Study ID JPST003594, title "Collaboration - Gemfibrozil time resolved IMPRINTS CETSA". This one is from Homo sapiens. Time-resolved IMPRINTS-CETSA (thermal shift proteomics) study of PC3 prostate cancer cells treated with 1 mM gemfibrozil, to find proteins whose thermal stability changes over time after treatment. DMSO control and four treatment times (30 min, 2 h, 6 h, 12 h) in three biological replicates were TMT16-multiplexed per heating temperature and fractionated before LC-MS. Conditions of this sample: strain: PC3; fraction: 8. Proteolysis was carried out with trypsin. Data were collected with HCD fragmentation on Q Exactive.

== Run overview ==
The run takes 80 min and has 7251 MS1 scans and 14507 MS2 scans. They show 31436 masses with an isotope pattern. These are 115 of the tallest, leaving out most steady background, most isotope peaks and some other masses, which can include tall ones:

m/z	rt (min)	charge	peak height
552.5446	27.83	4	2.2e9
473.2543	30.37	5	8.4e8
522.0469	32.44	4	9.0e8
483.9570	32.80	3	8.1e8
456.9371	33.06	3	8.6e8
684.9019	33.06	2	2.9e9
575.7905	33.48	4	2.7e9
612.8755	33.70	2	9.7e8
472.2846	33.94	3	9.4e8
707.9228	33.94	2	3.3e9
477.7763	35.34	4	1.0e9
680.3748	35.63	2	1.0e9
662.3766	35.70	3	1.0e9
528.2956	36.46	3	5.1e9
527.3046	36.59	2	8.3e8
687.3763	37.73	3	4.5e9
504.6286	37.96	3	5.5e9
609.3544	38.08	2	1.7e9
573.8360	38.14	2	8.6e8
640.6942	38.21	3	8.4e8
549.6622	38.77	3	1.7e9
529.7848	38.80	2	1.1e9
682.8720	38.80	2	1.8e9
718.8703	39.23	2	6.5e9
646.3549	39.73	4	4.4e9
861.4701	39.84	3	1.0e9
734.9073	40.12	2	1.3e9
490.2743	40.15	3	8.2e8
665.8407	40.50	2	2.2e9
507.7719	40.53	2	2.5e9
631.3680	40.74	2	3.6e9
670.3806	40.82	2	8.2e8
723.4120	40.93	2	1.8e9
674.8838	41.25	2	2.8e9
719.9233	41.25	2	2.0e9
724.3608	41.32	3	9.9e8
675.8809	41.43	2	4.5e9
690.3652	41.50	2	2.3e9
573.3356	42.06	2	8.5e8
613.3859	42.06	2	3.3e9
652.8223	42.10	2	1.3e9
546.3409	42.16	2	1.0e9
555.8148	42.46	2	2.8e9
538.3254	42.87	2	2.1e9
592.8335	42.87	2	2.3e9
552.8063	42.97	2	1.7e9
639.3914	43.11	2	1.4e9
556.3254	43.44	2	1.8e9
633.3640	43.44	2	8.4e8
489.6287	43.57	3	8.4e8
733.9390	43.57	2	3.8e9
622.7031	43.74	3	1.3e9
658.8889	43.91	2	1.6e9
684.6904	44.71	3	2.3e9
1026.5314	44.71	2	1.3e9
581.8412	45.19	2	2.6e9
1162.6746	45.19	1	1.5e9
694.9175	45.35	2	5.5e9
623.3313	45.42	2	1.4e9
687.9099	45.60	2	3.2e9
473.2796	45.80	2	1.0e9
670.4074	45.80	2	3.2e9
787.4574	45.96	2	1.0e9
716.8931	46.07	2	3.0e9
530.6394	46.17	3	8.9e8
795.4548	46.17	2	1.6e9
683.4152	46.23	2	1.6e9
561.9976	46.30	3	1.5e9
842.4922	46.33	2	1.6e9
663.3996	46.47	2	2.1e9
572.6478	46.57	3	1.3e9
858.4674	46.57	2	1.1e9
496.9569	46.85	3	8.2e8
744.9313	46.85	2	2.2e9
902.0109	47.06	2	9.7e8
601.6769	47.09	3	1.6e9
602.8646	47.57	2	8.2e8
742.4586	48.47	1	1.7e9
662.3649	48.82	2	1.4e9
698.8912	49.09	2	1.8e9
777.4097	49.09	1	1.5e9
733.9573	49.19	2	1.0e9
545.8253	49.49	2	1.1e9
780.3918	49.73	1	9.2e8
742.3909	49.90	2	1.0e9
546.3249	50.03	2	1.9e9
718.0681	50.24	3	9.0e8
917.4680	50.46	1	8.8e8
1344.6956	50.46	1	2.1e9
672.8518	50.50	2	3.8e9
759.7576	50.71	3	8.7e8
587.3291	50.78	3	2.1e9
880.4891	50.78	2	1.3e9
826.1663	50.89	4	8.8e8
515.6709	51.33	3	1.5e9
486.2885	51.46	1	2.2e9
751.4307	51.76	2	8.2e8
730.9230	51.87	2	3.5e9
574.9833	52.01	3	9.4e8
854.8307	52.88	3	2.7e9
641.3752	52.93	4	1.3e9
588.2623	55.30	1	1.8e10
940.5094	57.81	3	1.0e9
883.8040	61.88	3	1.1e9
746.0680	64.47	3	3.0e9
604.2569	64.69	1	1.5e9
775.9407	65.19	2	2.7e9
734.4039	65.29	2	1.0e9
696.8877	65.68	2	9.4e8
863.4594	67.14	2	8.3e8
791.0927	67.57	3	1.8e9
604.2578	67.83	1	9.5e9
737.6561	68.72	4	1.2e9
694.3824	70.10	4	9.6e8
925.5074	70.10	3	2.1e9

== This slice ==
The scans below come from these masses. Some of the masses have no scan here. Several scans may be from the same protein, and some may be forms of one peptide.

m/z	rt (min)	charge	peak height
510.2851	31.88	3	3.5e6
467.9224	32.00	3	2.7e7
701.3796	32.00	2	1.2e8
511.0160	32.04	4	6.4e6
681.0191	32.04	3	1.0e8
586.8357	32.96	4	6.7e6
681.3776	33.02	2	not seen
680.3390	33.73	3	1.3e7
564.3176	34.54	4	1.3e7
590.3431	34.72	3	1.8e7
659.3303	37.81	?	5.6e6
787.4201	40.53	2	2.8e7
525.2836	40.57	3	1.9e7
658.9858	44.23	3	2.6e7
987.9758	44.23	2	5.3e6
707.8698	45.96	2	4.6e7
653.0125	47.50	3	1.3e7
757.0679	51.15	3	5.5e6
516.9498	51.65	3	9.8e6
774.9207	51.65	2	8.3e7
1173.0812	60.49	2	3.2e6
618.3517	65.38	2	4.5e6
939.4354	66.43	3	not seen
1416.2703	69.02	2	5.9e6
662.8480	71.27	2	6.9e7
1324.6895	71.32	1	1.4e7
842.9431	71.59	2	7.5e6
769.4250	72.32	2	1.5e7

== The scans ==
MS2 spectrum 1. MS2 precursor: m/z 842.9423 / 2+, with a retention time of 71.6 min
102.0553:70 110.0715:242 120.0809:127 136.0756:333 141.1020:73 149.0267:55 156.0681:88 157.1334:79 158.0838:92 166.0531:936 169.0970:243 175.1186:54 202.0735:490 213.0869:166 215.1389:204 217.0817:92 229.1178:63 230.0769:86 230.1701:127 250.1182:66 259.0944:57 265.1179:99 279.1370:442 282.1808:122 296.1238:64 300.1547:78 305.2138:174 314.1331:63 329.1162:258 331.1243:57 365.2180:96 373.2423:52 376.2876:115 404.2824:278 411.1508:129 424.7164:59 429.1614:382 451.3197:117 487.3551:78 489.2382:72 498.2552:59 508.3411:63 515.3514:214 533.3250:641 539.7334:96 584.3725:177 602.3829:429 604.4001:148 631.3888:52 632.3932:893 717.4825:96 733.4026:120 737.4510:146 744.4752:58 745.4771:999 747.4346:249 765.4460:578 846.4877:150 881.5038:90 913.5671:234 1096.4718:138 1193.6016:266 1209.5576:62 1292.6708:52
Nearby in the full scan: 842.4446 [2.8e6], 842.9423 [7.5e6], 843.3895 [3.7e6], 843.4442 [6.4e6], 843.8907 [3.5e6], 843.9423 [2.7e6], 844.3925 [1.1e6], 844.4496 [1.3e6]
Interpreted peaks: 166.0531 -> y(1) +M(+15.99), 329.1162 -> y(2) +Y, 404.2824 -> b(1) +(+304.21)-V, 533.3250 -> b(2) +E, 632.3932 -> b(3) +V, 745.4771 -> b(4) +L, 913.5671 -> b(6) +PA, 265.1179 -> y(2)-CH4SO, 376.2876 -> a(1), 604.4001 -> a(3), 717.4825 -> a(4), 282.1808 -> internal LPA, 331.1243 -> internal TDN, 498.2552 -> internal PALTD, 102.0553 -> Imm-E, 136.0756 -> Imm-Y, 305.2138 -> tag ion
Call: (+304.21)-VEVLPALTDNYM(+15.99)
Match probability: 0.99

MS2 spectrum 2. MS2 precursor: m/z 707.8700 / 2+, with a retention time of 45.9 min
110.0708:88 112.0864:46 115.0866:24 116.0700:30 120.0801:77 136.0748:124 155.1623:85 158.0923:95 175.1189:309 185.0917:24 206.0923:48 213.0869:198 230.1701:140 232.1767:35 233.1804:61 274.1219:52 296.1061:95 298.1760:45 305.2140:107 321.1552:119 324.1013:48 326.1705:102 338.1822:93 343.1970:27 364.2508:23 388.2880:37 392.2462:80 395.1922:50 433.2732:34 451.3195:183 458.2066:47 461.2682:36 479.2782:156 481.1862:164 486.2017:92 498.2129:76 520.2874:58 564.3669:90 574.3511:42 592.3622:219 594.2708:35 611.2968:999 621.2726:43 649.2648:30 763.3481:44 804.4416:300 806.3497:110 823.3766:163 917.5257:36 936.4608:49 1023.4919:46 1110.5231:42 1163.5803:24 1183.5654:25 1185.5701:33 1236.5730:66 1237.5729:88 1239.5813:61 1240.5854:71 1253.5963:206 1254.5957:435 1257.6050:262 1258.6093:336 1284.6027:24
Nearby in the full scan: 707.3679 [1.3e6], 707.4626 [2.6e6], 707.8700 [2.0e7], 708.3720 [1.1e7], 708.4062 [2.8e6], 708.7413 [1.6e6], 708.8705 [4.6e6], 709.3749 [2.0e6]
Interpreted peaks: 175.1189 -> y(1) +R, 338.1822 -> y(2) +Y, 498.2129 -> y(3) +C(+57.02), 611.2968 -> y(4) +I, 823.3766 -> y(6) +PD, 936.4608 -> y(7) +L, 1023.4919 -> y(8) +S, 392.2462 -> b(1) +(+304.21)-S, 479.2782 -> b(2) +S, 592.3622 -> b(3) +L, 804.4416 -> b(5) +PD, 917.5257 -> b(6) +I, 158.0923 -> y(1)-NH3, 321.1552 -> y(2)-NH3, 481.1862 -> y(3)-NH3, 594.2708 -> y(4)-NH3, 806.3497 -> y(6)-NH3, 461.2682 -> b(2)-H2O, 574.3511 -> b(3)-H2O, 364.2508 -> a(1), 564.3669 -> a(3), 185.0917 -> internal PD-CO, 213.0869 -> internal PD, 274.1219 -> internal IC(+57.02), 296.1061 -> internal C(+57.02)Y-CO, 298.1760 -> internal SLP, 324.1013 -> internal C(+57.02)Y, 326.1705 -> internal LPD, 486.2017 -> internal PDIC(+57.02), 649.2648 -> internal PDIC(+57.02)Y, 112.0864 -> Imm-R-NH3, 136.0748 -> Imm-Y, 305.2140 -> tag ion
Call: (+304.21)-SSLPDIC(+57.02)YR
Match probability: 0.99

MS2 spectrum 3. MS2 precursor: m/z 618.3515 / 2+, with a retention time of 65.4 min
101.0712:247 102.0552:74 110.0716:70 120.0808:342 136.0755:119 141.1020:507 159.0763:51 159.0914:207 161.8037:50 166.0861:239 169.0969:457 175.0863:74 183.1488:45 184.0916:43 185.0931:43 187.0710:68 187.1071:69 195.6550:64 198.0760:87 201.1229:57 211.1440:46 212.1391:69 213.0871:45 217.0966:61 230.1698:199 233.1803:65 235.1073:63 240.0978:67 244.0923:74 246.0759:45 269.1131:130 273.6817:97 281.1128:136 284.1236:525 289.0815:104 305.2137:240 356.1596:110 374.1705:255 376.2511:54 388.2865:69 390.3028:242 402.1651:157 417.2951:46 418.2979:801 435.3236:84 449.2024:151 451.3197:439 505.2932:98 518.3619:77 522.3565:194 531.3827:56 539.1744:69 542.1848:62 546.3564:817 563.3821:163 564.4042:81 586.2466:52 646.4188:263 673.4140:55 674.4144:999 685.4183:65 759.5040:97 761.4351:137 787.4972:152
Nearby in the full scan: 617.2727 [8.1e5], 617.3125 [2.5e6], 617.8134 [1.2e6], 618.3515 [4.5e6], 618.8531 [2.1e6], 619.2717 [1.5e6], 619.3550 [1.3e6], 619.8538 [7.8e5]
Interpreted peaks: 166.0861 -> y(1) +F, 281.1128 -> y(2) +D, 449.2024 -> y(4) +PA, 418.2979 -> b(1) +(+304.21)-L, 546.3564 -> b(2) +Q, 674.4144 -> b(3) +Q, 787.4972 -> b(4) +L, 390.3028 -> a(1), 518.3619 -> a(2), 646.4188 -> a(3), 759.5040 -> a(4), 284.1236 -> internal PAD, 101.0712 -> Imm-Q, 120.0808 -> Imm-F, 305.2137 -> tag ion
Call: (+304.21)-LQQLPADF
Match probability: 0.98

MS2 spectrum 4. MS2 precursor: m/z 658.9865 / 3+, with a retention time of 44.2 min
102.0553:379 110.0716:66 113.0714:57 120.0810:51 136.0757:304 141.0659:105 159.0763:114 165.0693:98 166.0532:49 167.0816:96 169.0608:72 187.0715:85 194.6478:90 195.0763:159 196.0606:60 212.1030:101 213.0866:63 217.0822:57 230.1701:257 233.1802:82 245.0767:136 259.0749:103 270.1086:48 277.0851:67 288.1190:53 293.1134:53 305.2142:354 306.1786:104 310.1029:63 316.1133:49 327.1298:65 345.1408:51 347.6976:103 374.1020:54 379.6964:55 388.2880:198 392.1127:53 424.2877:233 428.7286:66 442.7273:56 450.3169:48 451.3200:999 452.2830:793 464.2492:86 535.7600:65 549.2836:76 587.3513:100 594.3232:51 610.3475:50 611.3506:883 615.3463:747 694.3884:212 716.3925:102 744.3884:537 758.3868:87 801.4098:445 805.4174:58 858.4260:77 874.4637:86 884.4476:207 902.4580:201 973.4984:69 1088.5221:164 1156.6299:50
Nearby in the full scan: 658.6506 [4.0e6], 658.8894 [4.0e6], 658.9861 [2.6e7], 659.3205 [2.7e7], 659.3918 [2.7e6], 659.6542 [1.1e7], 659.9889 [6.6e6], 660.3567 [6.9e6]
Interpreted peaks: 451.3200 -> y(1) +K(+304.21), 611.3506 -> y(2) +C(+57.02), 306.1786 -> y(2)++, 758.3868 -> y(3) +M(+15.99), 379.6964 -> y(3)++, 452.2830 -> b(1) +(+304.21)-F, 615.3463 -> b(2) +Y, 744.3884 -> b(3) +E, 801.4098 -> b(4) +G, 902.4580 -> b(5) +T, 973.4984 -> b(6) +A, 1088.5221 -> b(7) +D, 594.3232 -> y(2)-NH3, 694.3884 -> y(3)-CH4SO, 347.6976 -> y(3)-CH4SO++, 884.4476 -> b(5)-H2O, 424.2877 -> a(1), 587.3513 -> a(2), 716.3925 -> a(3), 874.4637 -> a(5), 141.0659 -> internal GT-H2O, 159.0763 -> internal GT, 169.0608 -> internal EG-H2O, 187.0715 -> internal EG, 217.0822 -> internal DE-CO, 245.0767 -> internal DE, 259.0749 -> internal EM(+15.99)-H2O, 270.1086 -> internal EGT-H2O, 277.0851 -> internal EM(+15.99), 288.1190 -> internal EGT, 293.1134 -> internal YE, 316.1133 -> internal ADE, 345.1408 -> internal GTAD, 374.1020 -> internal DEM(+15.99)-H2O, 392.1127 -> internal DEM(+15.99), 102.0553 -> Imm-E, 120.0810 -> Imm-F, 136.0757 -> Imm-Y, 305.2142 -> tag ion
Call: (+304.21)-FYEGTADEM(+15.99)C(+57.02)K(+304.21)
Match probability: 0.99

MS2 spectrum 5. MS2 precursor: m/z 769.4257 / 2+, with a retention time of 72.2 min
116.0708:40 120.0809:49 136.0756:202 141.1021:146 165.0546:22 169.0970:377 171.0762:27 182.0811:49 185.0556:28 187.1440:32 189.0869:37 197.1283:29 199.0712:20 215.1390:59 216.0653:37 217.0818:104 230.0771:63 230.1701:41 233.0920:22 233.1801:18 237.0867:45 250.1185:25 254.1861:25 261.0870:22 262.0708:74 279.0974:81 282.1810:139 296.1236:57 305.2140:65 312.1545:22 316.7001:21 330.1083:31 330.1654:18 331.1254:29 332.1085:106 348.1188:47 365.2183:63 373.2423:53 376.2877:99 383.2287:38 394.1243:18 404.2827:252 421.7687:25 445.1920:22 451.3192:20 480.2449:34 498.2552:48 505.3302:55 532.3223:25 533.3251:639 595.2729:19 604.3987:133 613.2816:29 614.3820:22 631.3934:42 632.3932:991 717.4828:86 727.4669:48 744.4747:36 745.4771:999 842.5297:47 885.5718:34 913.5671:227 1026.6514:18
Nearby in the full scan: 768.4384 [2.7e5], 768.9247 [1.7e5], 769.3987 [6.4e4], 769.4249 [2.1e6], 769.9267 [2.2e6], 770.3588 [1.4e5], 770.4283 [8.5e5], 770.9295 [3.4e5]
Compared with scan 1, the neutral mass is about 147.03 Da lighter. Recurring here: scan 1's b(1), b(2), b(3), b(4) and b(6). Shifted by that mass: that scan's y(2) to 182.0811 (y(1) here).
Interpreted peaks: 182.0811 -> y(1) +Y, 296.1236 -> y(2) +N, 404.2827 -> b(1) +(+304.21)-V, 533.3251 -> b(2) +E, 632.3932 -> b(3) +V, 745.4771 -> b(4) +L, 842.5297 -> b(5) +P, 913.5671 -> b(6) +A, 1026.6514 -> b(7) +L, 279.0974 -> y(2)-NH3, 394.1243 -> y(3)-NH3, 614.3820 -> b(3)-H2O, 727.4669 -> b(4)-H2O, 376.2877 -> a(1), 505.3302 -> a(2), 604.3987 -> a(3), 717.4828 -> a(4), 885.5718 -> a(6), 141.1021 -> internal PA-CO, 169.0970 -> internal PA, 187.1440 -> internal LT-CO, 189.0869 -> internal TD-CO, 197.1283 -> internal LT-H2O, 199.0712 -> internal TD-H2O, 215.1390 -> internal LT, 217.0818 -> internal TD, 230.0771 -> internal DN, 282.1810 -> internal LPA, 312.1545 -> internal LTD-H2O, 330.1654 -> internal LTD, 331.1254 -> internal TDN, 383.2287 -> internal PALT, 498.2552 -> internal PALTD, 136.0756 -> Imm-Y, 305.2140 -> tag ion
Call: (+304.21)-VEVLPALTDNY
Match probability: 0.99

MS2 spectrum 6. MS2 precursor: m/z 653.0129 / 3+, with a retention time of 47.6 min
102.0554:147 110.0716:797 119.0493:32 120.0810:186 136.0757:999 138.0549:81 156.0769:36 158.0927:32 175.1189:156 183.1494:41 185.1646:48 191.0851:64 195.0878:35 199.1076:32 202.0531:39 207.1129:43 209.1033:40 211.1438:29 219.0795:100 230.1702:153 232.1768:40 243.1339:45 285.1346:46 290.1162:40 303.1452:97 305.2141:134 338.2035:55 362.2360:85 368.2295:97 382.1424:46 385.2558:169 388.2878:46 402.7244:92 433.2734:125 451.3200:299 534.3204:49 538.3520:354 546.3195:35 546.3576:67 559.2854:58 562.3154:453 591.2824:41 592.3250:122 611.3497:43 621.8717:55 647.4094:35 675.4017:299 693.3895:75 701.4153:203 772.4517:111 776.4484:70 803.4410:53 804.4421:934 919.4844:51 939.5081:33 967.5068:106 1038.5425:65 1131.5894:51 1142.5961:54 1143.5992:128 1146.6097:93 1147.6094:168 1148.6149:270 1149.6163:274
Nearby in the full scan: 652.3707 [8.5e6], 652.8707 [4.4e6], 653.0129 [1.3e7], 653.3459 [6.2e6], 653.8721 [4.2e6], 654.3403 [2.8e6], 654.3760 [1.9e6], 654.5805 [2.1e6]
Interpreted peaks: 451.3200 -> y(1) +K(+304.21), 538.3520 -> y(2) +S, 701.4153 -> y(3) +Y, 772.4517 -> y(4) +A, 919.4844 -> y(5) +M(+15.99), 362.2360 -> b(1) +(+304.21)-G, 433.2734 -> b(2) +A, 562.3154 -> b(3) +E, 675.4017 -> b(4) +I, 804.4421 -> b(5) +E, 967.5068 -> b(6) +Y, 1038.5425 -> b(7) +A, 534.3204 -> a(3), 647.4094 -> a(4), 776.4484 -> a(5), 939.5081 -> a(6), 191.0851 -> internal AM(+15.99)-CO, 219.0795 -> internal AM(+15.99), 243.1339 -> internal EI, 290.1162 -> internal AM(+15.99)A, 382.1424 -> internal YAM(+15.99), 102.0554 -> Imm-E, 136.0757 -> Imm-Y, 305.2141 -> tag ion
Call: (+304.21)-GAEIEYAM(+15.99)AYSK(+304.21)
Match probability: 0.99

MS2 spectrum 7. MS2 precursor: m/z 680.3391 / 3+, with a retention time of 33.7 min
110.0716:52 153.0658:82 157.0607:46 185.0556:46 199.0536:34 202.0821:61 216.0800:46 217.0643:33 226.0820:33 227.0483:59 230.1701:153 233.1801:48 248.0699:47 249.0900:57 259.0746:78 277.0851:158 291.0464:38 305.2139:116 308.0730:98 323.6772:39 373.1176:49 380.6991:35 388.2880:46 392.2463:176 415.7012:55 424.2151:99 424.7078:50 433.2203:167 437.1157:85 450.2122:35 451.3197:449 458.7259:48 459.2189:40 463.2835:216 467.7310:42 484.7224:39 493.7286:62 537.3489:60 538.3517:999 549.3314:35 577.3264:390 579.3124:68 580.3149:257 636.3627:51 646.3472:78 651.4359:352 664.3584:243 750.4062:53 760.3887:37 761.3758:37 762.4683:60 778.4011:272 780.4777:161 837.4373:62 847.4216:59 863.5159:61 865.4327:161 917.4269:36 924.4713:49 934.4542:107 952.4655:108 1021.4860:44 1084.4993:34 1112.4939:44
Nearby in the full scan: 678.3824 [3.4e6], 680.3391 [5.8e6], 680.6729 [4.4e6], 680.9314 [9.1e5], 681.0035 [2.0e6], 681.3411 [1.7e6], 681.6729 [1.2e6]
Interpreted peaks: 451.3197 -> y(1) +K(+304.21), 538.3517 -> y(2) +S, 651.4359 -> y(3) +L, 780.4777 -> y(4) +E, 392.2463 -> b(1) +(+304.21)-S, 463.2835 -> b(2) +A, 577.3264 -> b(3) +N, 664.3584 -> b(4) +S, 778.4011 -> b(5) +N, 865.4327 -> b(6) +S, 952.4655 -> b(7) +S, 1112.4939 -> b(8) +C(+57.02), 762.4683 -> y(4)-H2O, 863.5159 -> y(5)-CH4SO, 646.3472 -> b(4)-H2O, 760.3887 -> b(5)-H2O, 761.3758 -> b(5)-NH3, 847.4216 -> b(6)-H2O, 934.4542 -> b(7)-H2O, 549.3314 -> a(3), 636.3627 -> a(4), 750.4062 -> a(5), 837.4373 -> a(6), 924.4713 -> a(7), 1084.4993 -> a(8), 202.0821 -> internal NS, 248.0699 -> internal SC(+57.02), 249.0900 -> internal M(+15.99)E-CO, 259.0746 -> internal M(+15.99)E-H2O, 277.0851 -> internal M(+15.99)E, 308.0730 -> internal C(+57.02)M(+15.99), 437.1157 -> internal C(+57.02)M(+15.99)E, 305.2139 -> tag ion
Call: (+304.21)-SANSNSSC(+57.02)M(+15.99)ELSK(+304.21)
Match probability: 0.99

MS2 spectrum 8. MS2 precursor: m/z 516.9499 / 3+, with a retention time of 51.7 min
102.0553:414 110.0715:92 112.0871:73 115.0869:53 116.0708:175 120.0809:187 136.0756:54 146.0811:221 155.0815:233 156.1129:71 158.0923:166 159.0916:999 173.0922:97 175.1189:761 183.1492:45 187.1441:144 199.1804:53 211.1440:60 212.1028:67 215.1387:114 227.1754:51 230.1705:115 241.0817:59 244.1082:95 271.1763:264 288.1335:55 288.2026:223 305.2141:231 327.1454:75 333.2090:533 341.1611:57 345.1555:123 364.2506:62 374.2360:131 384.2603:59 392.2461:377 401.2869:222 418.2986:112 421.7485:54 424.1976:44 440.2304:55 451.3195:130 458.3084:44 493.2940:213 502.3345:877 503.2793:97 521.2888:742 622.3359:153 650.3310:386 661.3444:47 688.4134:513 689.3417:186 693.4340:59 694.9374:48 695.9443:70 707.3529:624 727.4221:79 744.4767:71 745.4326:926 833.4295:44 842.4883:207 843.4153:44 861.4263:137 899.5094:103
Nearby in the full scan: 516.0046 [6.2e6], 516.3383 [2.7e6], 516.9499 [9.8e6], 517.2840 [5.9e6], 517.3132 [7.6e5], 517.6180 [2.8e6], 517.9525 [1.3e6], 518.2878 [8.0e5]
Interpreted peaks: 175.1189 -> y(1) +R, 288.2026 -> y(2) +L, 401.2869 -> y(3) +I, 502.3345 -> y(4) +T, 688.4134 -> y(5) +W, 745.4326 -> y(6) +G, 842.4883 -> y(7) +P, 421.7485 -> y(7)++, 899.5094 -> y(8) +G, 392.2461 -> b(1) +(+304.21)-S, 521.2888 -> b(2) +E, 650.3310 -> b(3) +E, 707.3529 -> b(4) +G, 861.4263 -> b(6) +PG, 158.0923 -> y(1)-NH3, 271.1763 -> y(2)-NH3, 384.2603 -> y(3)-NH3, 727.4221 -> y(6)-H2O, 503.2793 -> b(2)-H2O, 689.3417 -> b(4)-H2O, 843.4153 -> b(6)-H2O, 364.2506 -> a(1), 493.2940 -> a(2), 622.3359 -> a(3), 833.4295 -> a(6), 155.0815 -> internal GP, 187.1441 -> internal TI-CO, 199.1804 -> internal IL-CO, 212.1028 -> internal GPG, 215.1387 -> internal TI, 227.1754 -> internal IL, 244.1082 -> internal GW, 288.1335 -> internal WT, 327.1454 -> internal GWT-H2O, 341.1611 -> internal PGW, 345.1555 -> internal GWT, 102.0553 -> Imm-E, 112.0871 -> Imm-R-NH3, 159.0916 -> Imm-W, 305.2141 -> tag ion
Call: (+304.21)-SEEGPGWTILR
Match probability: 0.99

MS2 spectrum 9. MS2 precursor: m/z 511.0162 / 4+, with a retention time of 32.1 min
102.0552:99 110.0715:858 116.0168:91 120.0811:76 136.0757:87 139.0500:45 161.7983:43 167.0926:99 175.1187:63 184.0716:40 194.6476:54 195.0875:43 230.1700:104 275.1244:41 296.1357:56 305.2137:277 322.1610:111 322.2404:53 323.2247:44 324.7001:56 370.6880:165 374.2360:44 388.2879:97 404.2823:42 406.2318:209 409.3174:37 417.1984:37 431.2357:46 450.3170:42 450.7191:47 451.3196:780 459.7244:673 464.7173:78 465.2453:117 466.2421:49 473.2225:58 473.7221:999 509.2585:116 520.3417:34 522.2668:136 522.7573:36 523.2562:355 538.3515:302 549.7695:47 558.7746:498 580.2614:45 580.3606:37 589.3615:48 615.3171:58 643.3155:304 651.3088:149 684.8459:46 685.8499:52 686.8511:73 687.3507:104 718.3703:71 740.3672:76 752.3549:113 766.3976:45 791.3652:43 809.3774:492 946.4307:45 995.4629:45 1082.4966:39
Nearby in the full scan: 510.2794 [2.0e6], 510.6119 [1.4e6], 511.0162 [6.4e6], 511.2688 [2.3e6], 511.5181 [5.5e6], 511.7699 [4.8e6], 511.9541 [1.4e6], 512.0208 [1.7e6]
Interpreted peaks: 451.3196 -> y(1) +K(+304.21), 538.3515 -> y(2) +S, 465.2453 -> b(1) +(+304.21)-C(+57.02), 522.2668 -> b(2) +G, 651.3088 -> b(3) +E, 752.3549 -> b(4) +T, 809.3774 -> b(5) +G, 946.4307 -> b(6) +H, 473.7221 -> b(6)++, 523.2562 -> b(7)++ +V, 558.7746 -> b(8)++ +A, 615.3171 -> b(9)++ +I, 520.3417 -> y(2)-H2O, 791.3652 -> b(5)-H2O, 464.7173 -> b(6)-H2O++, 549.7695 -> b(8)-H2O++, 167.0926 -> internal GH-CO, 195.0875 -> internal GH, 296.1357 -> internal TGH, 102.0552 -> Imm-E, 110.0715 -> Imm-H, 305.2137 -> tag ion
Call: (+304.21)-C(+57.02)GETGHVAINC(+57.02)SK(+304.21)
Match probability: 0.99

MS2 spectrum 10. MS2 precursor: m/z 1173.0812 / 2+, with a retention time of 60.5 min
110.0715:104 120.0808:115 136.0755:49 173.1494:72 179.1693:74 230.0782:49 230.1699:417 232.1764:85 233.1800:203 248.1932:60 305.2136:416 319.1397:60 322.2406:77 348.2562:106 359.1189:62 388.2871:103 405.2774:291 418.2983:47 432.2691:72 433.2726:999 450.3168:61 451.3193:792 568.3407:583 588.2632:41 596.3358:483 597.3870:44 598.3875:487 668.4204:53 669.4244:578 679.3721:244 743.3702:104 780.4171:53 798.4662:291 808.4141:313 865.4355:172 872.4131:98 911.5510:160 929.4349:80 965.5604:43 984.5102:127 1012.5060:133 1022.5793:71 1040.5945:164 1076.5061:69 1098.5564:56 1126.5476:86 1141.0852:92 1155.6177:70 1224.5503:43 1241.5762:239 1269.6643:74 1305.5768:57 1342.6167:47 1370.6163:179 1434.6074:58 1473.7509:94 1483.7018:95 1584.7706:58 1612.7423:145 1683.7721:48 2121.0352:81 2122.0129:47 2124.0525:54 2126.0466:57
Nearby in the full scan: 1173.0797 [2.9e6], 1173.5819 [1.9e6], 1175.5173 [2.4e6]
Interpreted peaks: 451.3193 -> y(1) +K(+304.21), 598.3875 -> y(2) +F, 669.4244 -> y(3) +A, 798.4662 -> y(4) +E, 911.5510 -> y(5) +L, 1040.5945 -> y(6) +E, 1155.6177 -> y(7) +D, 1269.6643 -> y(8) +N, 1473.7509 -> y(10) +GF, 433.2726 -> b(1) +(+304.21)-Q, 596.3358 -> b(2) +Y, 743.3702 -> b(3) +M(+15.99), 872.4131 -> b(4) +E, 929.4349 -> b(5) +G, 1076.5061 -> b(6) +F, 1305.5768 -> b(8) +ND, 1434.6074 -> b(9) +E, 1022.5793 -> y(6)-H2O, 1584.7706 -> y(11)-H2O, 679.3721 -> b(3)-CH4SO, 808.4141 -> b(4)-CH4SO, 865.4355 -> b(5)-CH4SO, 1012.5060 -> b(6)-CH4SO, 1126.5476 -> b(7)-CH4SO, 1241.5762 -> b(8)-CH4SO, 1370.6163 -> b(9)-CH4SO, 1483.7018 -> b(10)-CH4SO, 1612.7423 -> b(11)-CH4SO, 1683.7721 -> b(12)-CH4SO, 405.2774 -> a(1), 568.3407 -> a(2), 1141.0852 -> precursor-CH4SO++, 230.0782 -> internal ND, 319.1397 -> internal GFN, 359.1189 -> internal NDE, 120.0808 -> Imm-F, 136.0755 -> Imm-Y, 305.2136 -> tag ion
Call: (+304.21)-QYM(+15.99)EGFNDELEAFK(+304.21)
Match probability: 0.99

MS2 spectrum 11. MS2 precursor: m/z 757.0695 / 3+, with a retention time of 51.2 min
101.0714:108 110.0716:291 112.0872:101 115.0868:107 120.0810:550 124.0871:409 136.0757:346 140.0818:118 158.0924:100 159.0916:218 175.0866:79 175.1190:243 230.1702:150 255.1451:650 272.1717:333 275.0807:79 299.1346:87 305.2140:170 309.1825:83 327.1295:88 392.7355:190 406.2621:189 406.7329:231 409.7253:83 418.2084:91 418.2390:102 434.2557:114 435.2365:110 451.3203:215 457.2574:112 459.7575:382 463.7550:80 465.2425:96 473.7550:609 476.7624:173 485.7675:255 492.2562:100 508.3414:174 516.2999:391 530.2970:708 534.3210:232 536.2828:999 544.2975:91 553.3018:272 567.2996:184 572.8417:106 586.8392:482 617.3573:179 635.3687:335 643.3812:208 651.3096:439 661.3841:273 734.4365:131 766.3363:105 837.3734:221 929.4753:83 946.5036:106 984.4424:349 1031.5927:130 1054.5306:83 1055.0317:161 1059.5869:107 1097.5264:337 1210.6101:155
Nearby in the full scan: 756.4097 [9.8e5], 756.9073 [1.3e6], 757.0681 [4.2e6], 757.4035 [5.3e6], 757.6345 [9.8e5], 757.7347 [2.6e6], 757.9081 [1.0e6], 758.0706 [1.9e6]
Interpreted peaks: 175.1190 -> y(1) +R, 272.1717 -> y(2) +P, 435.2365 -> y(3) +Y, 536.2828 -> y(4) +T, 651.3096 -> y(5) +D, 766.3363 -> y(6) +D, 837.3734 -> y(7) +A, 984.4424 -> y(8) +F, 1097.5264 -> y(9) +I, 1210.6101 -> y(10) +I, 409.7253 -> b(4)++, 946.5036 -> b(5) +Q, 473.7550 -> b(5)++, 1059.5869 -> b(6) +L, 530.2970 -> b(6)++, 586.8392 -> b(7)++ +I, 643.3812 -> b(8)++ +I, 158.0924 -> y(1)-NH3, 255.1451 -> y(2)-NH3, 418.2084 -> y(3)-NH3, 929.4753 -> b(5)-NH3, 465.2425 -> b(5)-NH3++, 1031.5927 -> a(6), 101.0714 -> Imm-Q, 112.0872 -> Imm-R-NH3, 120.0810 -> Imm-F, 136.0757 -> Imm-Y, 305.2140 -> tag ion
Call: (+304.21)-RNENQLIIFADDTYPR
Match probability: 0.99

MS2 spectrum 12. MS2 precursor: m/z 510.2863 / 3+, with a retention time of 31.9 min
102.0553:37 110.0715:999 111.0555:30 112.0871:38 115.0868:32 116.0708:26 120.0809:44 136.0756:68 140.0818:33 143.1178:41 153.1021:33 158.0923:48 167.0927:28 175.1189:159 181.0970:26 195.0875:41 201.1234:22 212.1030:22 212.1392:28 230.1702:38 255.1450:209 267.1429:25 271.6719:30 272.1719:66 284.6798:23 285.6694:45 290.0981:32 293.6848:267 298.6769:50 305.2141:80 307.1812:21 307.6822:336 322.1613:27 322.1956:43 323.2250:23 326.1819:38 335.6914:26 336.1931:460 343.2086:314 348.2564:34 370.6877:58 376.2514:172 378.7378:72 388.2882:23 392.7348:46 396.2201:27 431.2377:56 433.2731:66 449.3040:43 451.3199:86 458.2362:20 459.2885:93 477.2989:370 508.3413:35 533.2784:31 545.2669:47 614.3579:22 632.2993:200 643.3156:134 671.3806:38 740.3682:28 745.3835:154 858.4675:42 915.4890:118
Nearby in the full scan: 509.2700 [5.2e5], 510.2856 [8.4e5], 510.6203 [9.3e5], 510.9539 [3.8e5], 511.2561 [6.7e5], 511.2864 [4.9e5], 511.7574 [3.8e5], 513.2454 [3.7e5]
Interpreted peaks: 175.1189 -> y(1) +R, 272.1719 -> y(2) +P, 343.2086 -> y(3) +A, 458.2362 -> y(4) +D, 545.2669 -> y(5) +S, 632.2993 -> y(6) +S, 745.3835 -> y(7) +L, 858.4675 -> y(8) +L, 915.4890 -> y(9) +G, 376.2514 -> b(1) +(+304.21)-A, 477.2989 -> b(2) +T, 614.3579 -> b(3) +H, 307.6822 -> b(3)++, 671.3806 -> b(4) +G, 336.1931 -> b(4)++, 392.7348 -> b(5)++ +L, 158.0923 -> y(1)-NH3, 255.1450 -> y(2)-NH3, 326.1819 -> y(3)-NH3, 459.2885 -> b(2)-H2O, 298.6769 -> b(3)-H2O++, 348.2564 -> a(1), 449.3040 -> a(2), 167.0927 -> internal HG-CO, 195.0875 -> internal HG, 201.1234 -> internal LS, 290.0981 -> internal SSD, 110.0715 -> Imm-H, 112.0871 -> Imm-R-NH3, 305.2141 -> tag ion
Call: (+304.21)-ATHGLLSSDAPR
Match probability: 0.99

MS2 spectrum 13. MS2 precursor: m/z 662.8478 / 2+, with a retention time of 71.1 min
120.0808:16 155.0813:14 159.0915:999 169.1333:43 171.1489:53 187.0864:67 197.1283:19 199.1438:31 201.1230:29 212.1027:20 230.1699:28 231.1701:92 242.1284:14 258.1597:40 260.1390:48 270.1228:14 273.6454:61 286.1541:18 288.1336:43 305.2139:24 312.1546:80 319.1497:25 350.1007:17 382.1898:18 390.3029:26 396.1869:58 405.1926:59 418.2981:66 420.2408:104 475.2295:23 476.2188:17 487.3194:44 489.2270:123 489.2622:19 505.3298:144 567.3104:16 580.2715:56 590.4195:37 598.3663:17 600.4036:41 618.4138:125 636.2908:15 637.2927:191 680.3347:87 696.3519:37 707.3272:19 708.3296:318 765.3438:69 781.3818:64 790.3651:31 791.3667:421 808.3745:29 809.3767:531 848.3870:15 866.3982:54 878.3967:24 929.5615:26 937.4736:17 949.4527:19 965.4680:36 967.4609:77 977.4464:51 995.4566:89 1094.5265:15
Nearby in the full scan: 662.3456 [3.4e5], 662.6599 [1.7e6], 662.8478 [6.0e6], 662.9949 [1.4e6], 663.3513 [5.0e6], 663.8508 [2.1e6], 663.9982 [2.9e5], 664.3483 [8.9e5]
Interpreted peaks: 231.1701 -> y(2) +VL, 420.2408 -> b(1) +(+304.21)-D, 580.2715 -> b(2) +C(+57.02), 637.2927 -> b(3) +G, 708.3296 -> b(4) +A, 809.3767 -> b(5) +T, 995.4566 -> b(6) +W, 1094.5265 -> b(7) +V, 791.3667 -> b(5)-H2O, 977.4464 -> b(6)-H2O, 680.3347 -> a(4), 781.3818 -> a(5), 967.4609 -> a(6), 171.1489 -> internal VV-CO, 199.1438 -> internal VV, 258.1597 -> internal WV-CO, 260.1390 -> internal TW-CO, 270.1228 -> internal TW-H2O, 286.1541 -> internal WV, 288.1336 -> internal TW, 159.0915 -> Imm-W, 305.2139 -> tag ion
Call: (+304.21)-DC(+57.02)GATWVVL
Match probability: 0.99

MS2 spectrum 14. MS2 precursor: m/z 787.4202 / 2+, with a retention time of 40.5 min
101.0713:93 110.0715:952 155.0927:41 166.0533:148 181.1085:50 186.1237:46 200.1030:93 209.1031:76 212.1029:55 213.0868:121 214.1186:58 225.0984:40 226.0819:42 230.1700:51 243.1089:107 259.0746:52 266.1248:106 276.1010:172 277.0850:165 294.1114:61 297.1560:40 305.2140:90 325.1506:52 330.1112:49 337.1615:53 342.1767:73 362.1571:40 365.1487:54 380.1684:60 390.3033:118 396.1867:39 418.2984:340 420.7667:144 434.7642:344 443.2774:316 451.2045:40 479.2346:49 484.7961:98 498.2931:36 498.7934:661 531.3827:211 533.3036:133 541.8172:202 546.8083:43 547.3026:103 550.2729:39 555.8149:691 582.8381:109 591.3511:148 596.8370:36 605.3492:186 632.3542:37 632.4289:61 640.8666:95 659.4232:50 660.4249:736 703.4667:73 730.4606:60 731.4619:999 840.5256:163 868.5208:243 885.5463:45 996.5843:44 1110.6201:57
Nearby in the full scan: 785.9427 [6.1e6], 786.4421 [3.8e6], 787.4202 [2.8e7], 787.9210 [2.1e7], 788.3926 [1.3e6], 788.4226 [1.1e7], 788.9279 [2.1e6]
Interpreted peaks: 166.0533 -> y(1) +M(+15.99), 294.1114 -> y(2) +Q, 365.1487 -> y(3) +A, 418.2984 -> b(1) +(+304.21)-I, 531.3827 -> b(2) +L, 660.4249 -> b(3) +E, 731.4619 -> b(4) +A, 868.5208 -> b(5) +H, 434.7642 -> b(5)++, 996.5843 -> b(6) +Q, 498.7934 -> b(6)++, 1110.6201 -> b(7) +N, 555.8149 -> b(7)++, 605.3492 -> b(8)++ +V, 640.8666 -> b(9)++ +A, 276.1010 -> y(2)-H2O, 277.0850 -> y(2)-NH3, 546.8083 -> b(7)-H2O++, 547.3026 -> b(7)-NH3++, 596.8370 -> b(8)-NH3++, 632.3542 -> b(9)-NH3++, 390.3033 -> a(1), 632.4289 -> a(3), 703.4667 -> a(4), 840.5256 -> a(5), 181.1085 -> internal AH-CO, 186.1237 -> internal NV-CO, 200.1030 -> internal AQ, 209.1031 -> internal AH, 214.1186 -> internal NV, 243.1089 -> internal QN, 266.1248 -> internal HQ, 337.1615 -> internal AHQ, 342.1767 -> internal QNV, 380.1684 -> internal HQN, 451.2045 -> internal AHQN, 479.2346 -> internal HQNV, 101.0713 -> Imm-Q, 110.0715 -> Imm-H, 305.2140 -> tag ion
Call: (+304.21)-ILEAHQNVAQM(+15.99)
Match probability: 0.99

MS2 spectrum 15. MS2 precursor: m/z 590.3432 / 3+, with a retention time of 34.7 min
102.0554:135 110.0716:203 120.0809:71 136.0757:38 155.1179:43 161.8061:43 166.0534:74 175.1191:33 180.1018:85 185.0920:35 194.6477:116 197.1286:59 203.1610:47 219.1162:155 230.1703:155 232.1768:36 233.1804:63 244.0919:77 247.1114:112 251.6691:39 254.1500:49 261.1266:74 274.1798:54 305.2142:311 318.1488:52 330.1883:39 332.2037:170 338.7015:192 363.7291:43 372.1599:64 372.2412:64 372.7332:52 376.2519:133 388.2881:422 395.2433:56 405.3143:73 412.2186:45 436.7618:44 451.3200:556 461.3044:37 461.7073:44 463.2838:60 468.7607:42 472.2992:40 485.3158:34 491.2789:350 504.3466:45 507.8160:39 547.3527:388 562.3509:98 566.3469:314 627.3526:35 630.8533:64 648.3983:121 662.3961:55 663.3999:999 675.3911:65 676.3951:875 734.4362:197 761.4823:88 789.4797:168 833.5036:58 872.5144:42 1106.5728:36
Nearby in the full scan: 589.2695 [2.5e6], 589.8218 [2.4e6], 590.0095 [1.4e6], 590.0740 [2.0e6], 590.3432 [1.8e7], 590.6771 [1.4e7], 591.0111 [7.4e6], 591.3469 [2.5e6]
Interpreted peaks: 451.3200 -> y(1) +K(+304.21), 566.3469 -> y(2) +D, 663.3999 -> y(3) +P, 332.2037 -> y(3)++, 734.4362 -> y(4) +A, 833.5036 -> y(5) +V, 547.3527 -> b(2) +K(+304.21)N, 274.1798 -> b(2)++, 676.3951 -> b(3) +E, 338.7015 -> b(3)++, 789.4797 -> b(4) +I, 395.2433 -> b(4)++, 468.7607 -> b(5)++ +M(+15.99), 330.1883 -> b(3)-NH3++, 872.5144 -> b(5)-CH4SO, 405.3143 -> a(1), 648.3983 -> a(3), 761.4823 -> a(4), 219.1162 -> internal M(+15.99)V-CO, 244.0919 -> internal NE, 247.1114 -> internal M(+15.99)V, 261.1266 -> internal IM(+15.99), 318.1488 -> internal M(+15.99)VA, 102.0554 -> Imm-E, 305.2142 -> tag ion
Call: K(+304.21)NEIM(+15.99)VAPDK(+304.21)
Match probability: 0.95

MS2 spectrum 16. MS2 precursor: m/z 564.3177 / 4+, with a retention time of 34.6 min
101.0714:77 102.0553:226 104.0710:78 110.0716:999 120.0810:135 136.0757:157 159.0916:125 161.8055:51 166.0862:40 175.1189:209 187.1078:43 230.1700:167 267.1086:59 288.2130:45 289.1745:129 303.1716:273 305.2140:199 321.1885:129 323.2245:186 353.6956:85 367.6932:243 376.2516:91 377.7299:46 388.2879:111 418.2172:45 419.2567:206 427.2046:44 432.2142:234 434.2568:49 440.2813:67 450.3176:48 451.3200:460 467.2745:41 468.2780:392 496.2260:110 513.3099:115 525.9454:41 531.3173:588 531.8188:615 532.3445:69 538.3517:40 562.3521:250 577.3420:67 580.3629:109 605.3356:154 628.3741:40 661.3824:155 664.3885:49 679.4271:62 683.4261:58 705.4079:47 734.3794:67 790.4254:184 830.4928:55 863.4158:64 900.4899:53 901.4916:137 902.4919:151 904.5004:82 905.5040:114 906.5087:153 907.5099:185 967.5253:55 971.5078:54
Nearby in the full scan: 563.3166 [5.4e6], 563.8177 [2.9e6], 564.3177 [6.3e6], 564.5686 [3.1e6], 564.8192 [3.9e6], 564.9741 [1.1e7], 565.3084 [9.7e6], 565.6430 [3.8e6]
Interpreted peaks: nothing assigned
Call: no peptide assigned

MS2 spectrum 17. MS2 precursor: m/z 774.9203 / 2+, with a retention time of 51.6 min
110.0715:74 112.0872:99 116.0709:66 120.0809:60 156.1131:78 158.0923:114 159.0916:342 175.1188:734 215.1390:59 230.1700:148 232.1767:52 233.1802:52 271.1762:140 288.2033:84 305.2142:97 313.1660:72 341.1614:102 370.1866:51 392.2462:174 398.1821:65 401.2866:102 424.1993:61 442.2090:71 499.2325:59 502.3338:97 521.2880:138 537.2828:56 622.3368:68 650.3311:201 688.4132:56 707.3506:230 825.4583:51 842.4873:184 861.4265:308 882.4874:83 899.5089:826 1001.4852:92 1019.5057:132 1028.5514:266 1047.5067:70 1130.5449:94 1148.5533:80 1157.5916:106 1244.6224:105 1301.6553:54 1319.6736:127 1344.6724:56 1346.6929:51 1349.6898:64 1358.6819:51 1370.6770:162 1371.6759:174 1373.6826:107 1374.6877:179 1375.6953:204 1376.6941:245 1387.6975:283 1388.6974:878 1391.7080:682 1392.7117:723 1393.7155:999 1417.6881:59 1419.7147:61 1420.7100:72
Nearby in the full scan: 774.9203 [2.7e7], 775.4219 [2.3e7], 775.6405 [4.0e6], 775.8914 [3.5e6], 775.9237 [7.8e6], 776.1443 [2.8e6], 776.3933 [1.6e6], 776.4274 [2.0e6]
Same neutral mass as scan 8, in a different charge state and at about the same time. Recurring here: that scan's b(6), y(1), y(2), y(3), y(4), y(5), y(7) and y(8).
Interpreted peaks: 175.1188 -> y(1) +R, 288.2033 -> y(2) +L, 401.2866 -> y(3) +I, 502.3338 -> y(4) +T, 688.4132 -> y(5) +W, 842.4873 -> y(7) +PG, 899.5089 -> y(8) +G, 1028.5514 -> y(9) +E, 1157.5916 -> y(10) +E, 392.2462 -> b(1) +(+304.21)-S, 521.2880 -> b(2) +E, 650.3311 -> b(3) +E, 707.3506 -> b(4) +G, 861.4265 -> b(6) +PG, 1047.5067 -> b(7) +W, 1148.5533 -> b(8) +T, 158.0923 -> y(1)-NH3, 271.1762 -> y(2)-NH3, 825.4583 -> y(7)-NH3, 882.4874 -> y(8)-NH3, 1130.5449 -> b(8)-H2O, 622.3368 -> a(3), 1019.5057 -> a(7), 341.1614 -> internal PGW, 398.1821 -> internal GPGW, 442.2090 -> internal PGWT, 112.0872 -> Imm-R-NH3, 159.0916 -> Imm-W, 305.2142 -> tag ion
Call: (+304.21)-SEEGPGWTILR
Match probability: 0.99

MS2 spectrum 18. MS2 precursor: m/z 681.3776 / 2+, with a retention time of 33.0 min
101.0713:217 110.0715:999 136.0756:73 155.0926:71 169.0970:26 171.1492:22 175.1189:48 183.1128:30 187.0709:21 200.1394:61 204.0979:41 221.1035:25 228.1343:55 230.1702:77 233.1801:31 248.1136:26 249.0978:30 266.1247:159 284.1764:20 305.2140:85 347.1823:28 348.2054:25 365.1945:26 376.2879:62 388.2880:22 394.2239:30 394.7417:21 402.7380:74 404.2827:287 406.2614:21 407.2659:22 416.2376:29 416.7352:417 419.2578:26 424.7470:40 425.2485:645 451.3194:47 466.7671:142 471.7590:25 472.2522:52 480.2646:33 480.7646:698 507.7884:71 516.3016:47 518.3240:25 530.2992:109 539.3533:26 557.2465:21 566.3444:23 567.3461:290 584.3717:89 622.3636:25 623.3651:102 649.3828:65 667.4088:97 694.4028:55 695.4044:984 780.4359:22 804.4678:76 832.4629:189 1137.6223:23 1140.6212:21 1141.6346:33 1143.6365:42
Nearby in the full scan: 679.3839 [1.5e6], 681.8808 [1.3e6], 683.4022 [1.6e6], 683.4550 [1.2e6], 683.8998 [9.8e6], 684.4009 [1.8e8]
Interpreted peaks: 204.0979 -> y(2) +AN, 404.2827 -> b(1) +(+304.21)-V, 567.3461 -> b(2) +Y, 695.4044 -> b(3) +Q, 832.4629 -> b(4) +H, 416.7352 -> b(4)++, 480.7646 -> b(5)++ +Q, 187.0709 -> y(2)-NH3, 471.7590 -> b(5)-H2O++, 472.2522 -> b(5)-NH3++, 1141.6346 -> b(7)-NH3, 376.2879 -> a(1), 539.3533 -> a(2), 667.4088 -> a(3), 804.4678 -> a(4), 200.1394 -> internal QV-CO, 228.1343 -> internal QV, 266.1247 -> internal QH, 365.1945 -> internal HQV, 557.2465 -> internal YQHQ, 101.0713 -> Imm-Q, 110.0715 -> Imm-H, 136.0756 -> Imm-Y, 305.2140 -> tag ion
Call: (+304.21)-VYQHQVVAN
Match probability: 0.95

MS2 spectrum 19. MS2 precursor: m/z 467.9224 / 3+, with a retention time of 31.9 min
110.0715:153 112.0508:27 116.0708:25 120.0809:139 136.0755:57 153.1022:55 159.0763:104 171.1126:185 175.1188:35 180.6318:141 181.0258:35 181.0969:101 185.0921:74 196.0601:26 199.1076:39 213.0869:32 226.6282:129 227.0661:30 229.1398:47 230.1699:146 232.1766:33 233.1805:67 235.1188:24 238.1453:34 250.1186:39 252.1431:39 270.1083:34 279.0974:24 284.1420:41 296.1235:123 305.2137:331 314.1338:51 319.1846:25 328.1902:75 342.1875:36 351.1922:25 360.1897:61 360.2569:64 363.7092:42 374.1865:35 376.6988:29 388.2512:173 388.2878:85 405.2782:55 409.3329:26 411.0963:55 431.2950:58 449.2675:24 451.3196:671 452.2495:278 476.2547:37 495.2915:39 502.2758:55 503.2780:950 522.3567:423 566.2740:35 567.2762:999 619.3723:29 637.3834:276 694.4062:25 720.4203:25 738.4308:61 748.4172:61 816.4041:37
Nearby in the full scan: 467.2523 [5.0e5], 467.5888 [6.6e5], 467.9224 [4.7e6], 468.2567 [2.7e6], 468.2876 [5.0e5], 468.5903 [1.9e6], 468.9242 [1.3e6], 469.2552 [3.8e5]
Interpreted peaks: 451.3196 -> y(1) +K(+304.21), 522.3567 -> y(2) +A, 637.3834 -> y(3) +D, 738.4308 -> y(4) +T, 452.2495 -> b(1) +(+304.21)-M(+15.99), 567.2762 -> b(2) +D, 619.3723 -> y(3)-H2O, 720.4203 -> y(4)-H2O, 503.2780 -> b(2)-CH4SO, 816.4041 -> b(5)-CH4SO, 296.1235 -> internal DPT-H2O, 314.1338 -> internal DPT, 305.2137 -> tag ion
Call: (+304.21)-M(+15.99)DPTDAK(+304.21)
Match probability: 0.99

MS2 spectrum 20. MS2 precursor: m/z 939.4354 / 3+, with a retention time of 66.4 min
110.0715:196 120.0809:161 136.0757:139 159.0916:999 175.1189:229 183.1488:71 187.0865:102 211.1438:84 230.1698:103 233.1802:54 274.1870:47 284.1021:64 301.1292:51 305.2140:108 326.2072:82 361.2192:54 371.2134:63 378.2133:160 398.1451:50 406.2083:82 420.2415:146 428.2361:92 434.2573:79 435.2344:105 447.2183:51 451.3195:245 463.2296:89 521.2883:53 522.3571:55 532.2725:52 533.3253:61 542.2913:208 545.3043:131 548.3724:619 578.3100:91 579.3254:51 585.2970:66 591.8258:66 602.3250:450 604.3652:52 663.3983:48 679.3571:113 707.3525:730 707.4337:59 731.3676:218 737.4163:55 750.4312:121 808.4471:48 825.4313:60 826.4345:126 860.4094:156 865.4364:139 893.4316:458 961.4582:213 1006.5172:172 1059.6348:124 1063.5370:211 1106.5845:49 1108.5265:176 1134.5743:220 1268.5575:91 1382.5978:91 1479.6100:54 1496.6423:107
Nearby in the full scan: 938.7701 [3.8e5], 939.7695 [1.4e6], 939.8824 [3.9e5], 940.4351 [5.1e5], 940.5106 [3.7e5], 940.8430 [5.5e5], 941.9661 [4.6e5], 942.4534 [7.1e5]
Interpreted peaks: 175.1189 -> y(1) +R, 274.1870 -> y(2) +V, 361.2192 -> y(3) +S, 545.3043 -> y(5) +PS, 602.3250 -> y(6) +G, 731.3676 -> y(7) +E, 860.4094 -> y(8) +E, 961.4582 -> y(9) +T, 1108.5265 -> y(10) +F, 1268.5575 -> y(11) +C(+57.02), 1382.5978 -> y(12) +N, 1496.6423 -> y(13) +N, 420.2415 -> b(1) +(+304.21)-D, 521.2883 -> b(2) +T, 578.3100 -> b(3) +G, 707.3525 -> b(4) +E, 893.4316 -> b(5) +W, 1006.5172 -> b(6) +L, 1063.5370 -> b(7) +G, 1134.5743 -> b(8) +A, 585.2970 -> y(6)-NH3, 1479.6100 -> y(13)-NH3, 679.3571 -> a(4), 865.4364 -> a(5), 1106.5845 -> a(8), 301.1292 -> internal WN, 120.0809 -> Imm-F, 159.0916 -> Imm-W, 305.2140 -> tag ion
Call: (+304.21)-DTGEWLGAWNNC(+57.02)FTEEGPSSVR
Match probability: 0.99

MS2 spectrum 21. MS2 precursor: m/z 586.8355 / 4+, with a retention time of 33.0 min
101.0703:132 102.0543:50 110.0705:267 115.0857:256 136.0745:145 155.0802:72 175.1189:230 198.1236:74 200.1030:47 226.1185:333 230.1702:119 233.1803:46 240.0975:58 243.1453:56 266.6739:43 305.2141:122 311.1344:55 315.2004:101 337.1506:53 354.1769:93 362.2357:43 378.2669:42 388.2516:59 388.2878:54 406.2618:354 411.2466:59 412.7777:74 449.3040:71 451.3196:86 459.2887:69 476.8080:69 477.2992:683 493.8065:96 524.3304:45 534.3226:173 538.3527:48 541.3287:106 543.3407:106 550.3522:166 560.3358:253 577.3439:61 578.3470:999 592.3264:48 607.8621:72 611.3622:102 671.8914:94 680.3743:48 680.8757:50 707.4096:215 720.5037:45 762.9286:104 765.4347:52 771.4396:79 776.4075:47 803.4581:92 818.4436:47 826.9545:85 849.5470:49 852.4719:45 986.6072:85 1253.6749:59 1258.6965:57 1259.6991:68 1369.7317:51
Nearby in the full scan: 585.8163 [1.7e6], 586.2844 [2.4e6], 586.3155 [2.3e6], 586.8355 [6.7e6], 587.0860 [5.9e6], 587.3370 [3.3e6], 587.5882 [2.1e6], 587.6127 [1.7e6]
Interpreted peaks: 175.1189 -> y(1) +R, 720.5037 -> y(3) +K(+304.21)L, 849.5470 -> y(4) +E, 986.6072 -> y(5) +H, 493.8065 -> y(5)++, 543.3407 -> y(6)++ +V, 607.8621 -> y(7)++ +E, 671.8914 -> y(8)++ +Q, 707.4096 -> y(9)++ +A, 771.4396 -> y(10)++ +Q, 406.2618 -> b(1) +(+304.21)-T, 477.2992 -> b(2) +A, 578.3470 -> b(3) +T, 803.4581 -> b(5) +PQ, 762.9286 -> y(10)-NH3++, 826.9545 -> y(11)-NH3++, 459.2887 -> b(2)-H2O, 560.3358 -> b(3)-H2O, 378.2669 -> a(1), 449.3040 -> a(2), 550.3522 -> a(3), 198.1236 -> internal PQ-CO, 200.1030 -> internal QA, 226.1185 -> internal PQ, 354.1769 -> internal PQQ, 101.0703 -> Imm-Q, 102.0543 -> Imm-E, 110.0705 -> Imm-H, 305.2141 -> tag ion
Call: (+304.21)-TATPQQAQEVHEK(+304.21)LR
Match probability: 0.99

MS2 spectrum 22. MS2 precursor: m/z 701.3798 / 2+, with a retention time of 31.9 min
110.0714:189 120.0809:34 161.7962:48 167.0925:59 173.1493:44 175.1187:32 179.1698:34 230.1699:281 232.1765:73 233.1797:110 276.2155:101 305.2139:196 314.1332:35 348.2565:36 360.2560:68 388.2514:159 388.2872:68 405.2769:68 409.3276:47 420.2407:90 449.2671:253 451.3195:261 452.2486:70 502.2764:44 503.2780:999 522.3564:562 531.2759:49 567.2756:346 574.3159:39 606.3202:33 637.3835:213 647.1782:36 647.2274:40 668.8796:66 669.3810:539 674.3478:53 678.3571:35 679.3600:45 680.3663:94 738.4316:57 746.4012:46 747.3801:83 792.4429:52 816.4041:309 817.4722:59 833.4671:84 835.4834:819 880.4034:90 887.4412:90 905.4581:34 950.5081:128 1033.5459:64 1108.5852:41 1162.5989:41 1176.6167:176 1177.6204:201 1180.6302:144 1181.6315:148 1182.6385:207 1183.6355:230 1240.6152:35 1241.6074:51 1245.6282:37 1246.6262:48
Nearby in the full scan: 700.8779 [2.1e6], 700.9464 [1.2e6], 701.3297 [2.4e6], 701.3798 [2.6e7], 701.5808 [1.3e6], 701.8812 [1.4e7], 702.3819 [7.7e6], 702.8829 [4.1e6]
Same neutral mass as scan 19, at another charge and at about the same time. Recurring here: scan 19's b(1), b(2), y(1), y(2), y(3) and y(4).
Interpreted peaks: 451.3195 -> y(1) +K(+304.21), 522.3564 -> y(2) +A, 637.3835 -> y(3) +D, 738.4316 -> y(4) +T, 835.4834 -> y(5) +P, 950.5081 -> y(6) +D, 452.2486 -> b(1) +(+304.21)-M(+15.99), 567.2756 -> b(2) +D, 880.4034 -> b(5) +PTD, 817.4722 -> y(5)-H2O, 503.2780 -> b(2)-CH4SO, 816.4041 -> b(5)-CH4SO, 887.4412 -> b(6)-CH4SO, 669.3810 -> precursor-CH4SO++, 314.1332 -> internal DPT, 305.2139 -> tag ion
Call: (+304.21)-M(+15.99)DPTDAK(+304.21)
Match probability: 0.99

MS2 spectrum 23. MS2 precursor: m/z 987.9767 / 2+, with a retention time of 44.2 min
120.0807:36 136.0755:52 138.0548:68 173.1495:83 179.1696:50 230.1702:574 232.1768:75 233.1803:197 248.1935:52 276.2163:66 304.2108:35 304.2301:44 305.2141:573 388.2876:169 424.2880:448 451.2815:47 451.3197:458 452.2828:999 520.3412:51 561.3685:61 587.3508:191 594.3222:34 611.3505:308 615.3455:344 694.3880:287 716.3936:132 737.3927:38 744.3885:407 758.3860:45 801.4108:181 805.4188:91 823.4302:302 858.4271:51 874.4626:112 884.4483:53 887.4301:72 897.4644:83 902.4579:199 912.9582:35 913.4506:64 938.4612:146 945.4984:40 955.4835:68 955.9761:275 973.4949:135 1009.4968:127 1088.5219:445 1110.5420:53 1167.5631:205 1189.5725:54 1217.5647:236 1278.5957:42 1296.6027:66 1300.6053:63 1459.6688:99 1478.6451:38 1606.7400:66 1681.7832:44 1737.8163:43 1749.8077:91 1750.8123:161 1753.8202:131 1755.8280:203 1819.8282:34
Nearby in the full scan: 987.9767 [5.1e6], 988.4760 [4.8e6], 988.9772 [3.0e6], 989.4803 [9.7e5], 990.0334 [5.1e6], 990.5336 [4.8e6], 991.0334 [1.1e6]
Same neutral mass as scan 4, in a different charge state and at about the same time. Shared peaks include scan 4's b(3), b(4), b(5), b(6), b(7), y(1), y(2) and y(3).
Interpreted peaks: 451.3197 -> y(1) +K(+304.21), 611.3505 -> y(2) +C(+57.02), 758.3860 -> y(3) +M(+15.99), 887.4301 -> y(4) +E, 452.2828 -> b(1) +(+304.21)-F, 615.3455 -> b(2) +Y, 744.3885 -> b(3) +E, 801.4108 -> b(4) +G, 902.4579 -> b(5) +T, 973.4949 -> b(6) +A, 1088.5219 -> b(7) +D, 1217.5647 -> b(8) +E, 594.3222 -> y(2)-NH3, 694.3880 -> y(3)-CH4SO, 823.4302 -> y(4)-CH4SO, 938.4612 -> y(5)-CH4SO, 1009.4968 -> y(6)-CH4SO, 1110.5420 -> y(7)-CH4SO, 1167.5631 -> y(8)-CH4SO, 1296.6027 -> y(9)-CH4SO, 1459.6688 -> y(10)-CH4SO, 884.4483 -> b(5)-H2O, 955.4835 -> b(6)-H2O, 1300.6053 -> b(9)-CH4SO, 424.2880 -> a(1), 587.3508 -> a(2), 716.3936 -> a(3), 874.4626 -> a(5), 945.4984 -> a(6), 1189.5725 -> a(8), 955.9761 -> precursor-CH4SO++, 120.0807 -> Imm-F, 136.0755 -> Imm-Y, 305.2141 -> tag ion
Call: (+304.21)-FYEGTADEM(+15.99)C(+57.02)K(+304.21)
Match probability: 0.99

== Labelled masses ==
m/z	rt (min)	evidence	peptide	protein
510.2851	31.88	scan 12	(+304.21)-ATHGLLSSDAPR	PRPSAP2
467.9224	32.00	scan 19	(+304.21)-M(+15.99)DPTDAK(+304.21)	CDC37
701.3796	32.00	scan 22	(+304.21)-M(+15.99)DPTDAK(+304.21)	CDC37
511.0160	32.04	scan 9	(+304.21)-C(+57.02)GETGHVAINC(+57.02)SK(+304.21)	CNBP
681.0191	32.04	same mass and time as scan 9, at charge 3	(+304.21)-C(+57.02)GETGHVAINC(+57.02)SK(+304.21)	CNBP
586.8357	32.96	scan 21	(+304.21)-TATPQQAQEVHEK(+304.21)LR	TPI1
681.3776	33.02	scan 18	(+304.21)-VYQHQVVAN	SHMT1
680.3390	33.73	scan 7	(+304.21)-SANSNSSC(+57.02)M(+15.99)ELSK(+304.21)	PRPSAP2
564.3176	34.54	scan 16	unassigned	-
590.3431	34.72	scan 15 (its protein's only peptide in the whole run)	K(+304.21)NEIM(+15.99)VAPDK(+304.21)	DYNLRB1 (rests on one peptide)
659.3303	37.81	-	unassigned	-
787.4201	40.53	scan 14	(+304.21)-ILEAHQNVAQM(+15.99)	FERMT2 (or a close relative)
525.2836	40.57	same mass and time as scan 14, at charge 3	(+304.21)-ILEAHQNVAQM(+15.99)	FERMT2 (or a close relative)
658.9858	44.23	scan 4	(+304.21)-FYEGTADEM(+15.99)C(+57.02)K(+304.21)	HAGH
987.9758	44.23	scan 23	(+304.21)-FYEGTADEM(+15.99)C(+57.02)K(+304.21)	HAGH
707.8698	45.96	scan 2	(+304.21)-SSLPDIC(+57.02)YR	CNBP
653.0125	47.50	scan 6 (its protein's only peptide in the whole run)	(+304.21)-GAEIEYAM(+15.99)AYSK(+304.21)	MYDGF (rests on one peptide)
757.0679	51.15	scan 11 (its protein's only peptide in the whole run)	(+304.21)-RNENQLIIFADDTYPR	SF3B3 (rests on one peptide)
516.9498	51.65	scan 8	(+304.21)-SEEGPGWTILR	RRP15
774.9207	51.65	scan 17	(+304.21)-SEEGPGWTILR	RRP15
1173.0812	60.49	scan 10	(+304.21)-QYM(+15.99)EGFNDELEAFK(+304.21)	CDC37
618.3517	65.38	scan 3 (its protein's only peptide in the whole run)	(+304.21)-LQQLPADF	LRRC59 (rests on one peptide)
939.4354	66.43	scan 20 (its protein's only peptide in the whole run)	(+304.21)-DTGEWLGAWNNC(+57.02)FTEEGPSSVR	NHLRC3 (rests on one peptide)
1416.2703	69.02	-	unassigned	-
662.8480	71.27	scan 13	(+304.21)-DC(+57.02)GATWVVL	TPI1
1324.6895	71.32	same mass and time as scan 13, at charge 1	(+304.21)-DC(+57.02)GATWVVL	TPI1
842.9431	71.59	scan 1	(+304.21)-VEVLPALTDNYM(+15.99)	HAGH
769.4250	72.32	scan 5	(+304.21)-VEVLPALTDNY	HAGH

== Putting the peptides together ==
- Scans 1, 4, 5 and 23: 3 peptides of Hydroxyacylglutathione hydrolase, mitochondrial (HAGH, Q16775). These scans cover residues 51-62 and 192-202 of its 308 residues.
- Scans 2 and 9: 2 peptides of CCHC-type zinc finger nucleic acid binding protein (CNBP, P62633). These scans cover residues 48-56 and 140-152 of its 177 residues.
- Scans 7 and 12: 2 peptides of Phosphoribosyl pyrophosphate synthase-associated protein 2 (PRPSAP2, O60256). These scans cover residues 24-36 and 297-308 of its 369 residues.
- Scans 10, 19 and 22: 2 peptides of Hsp90 co-chaperone Cdc37 (CDC37, Q16543). These scans cover residues 247-260 and 324-330 of its 378 residues.
- Scans 13 and 21: 2 peptides of Triosephosphate isomerase (TPI1, P60174). These scans cover residues 86-94 and 176-190 of its 249 residues.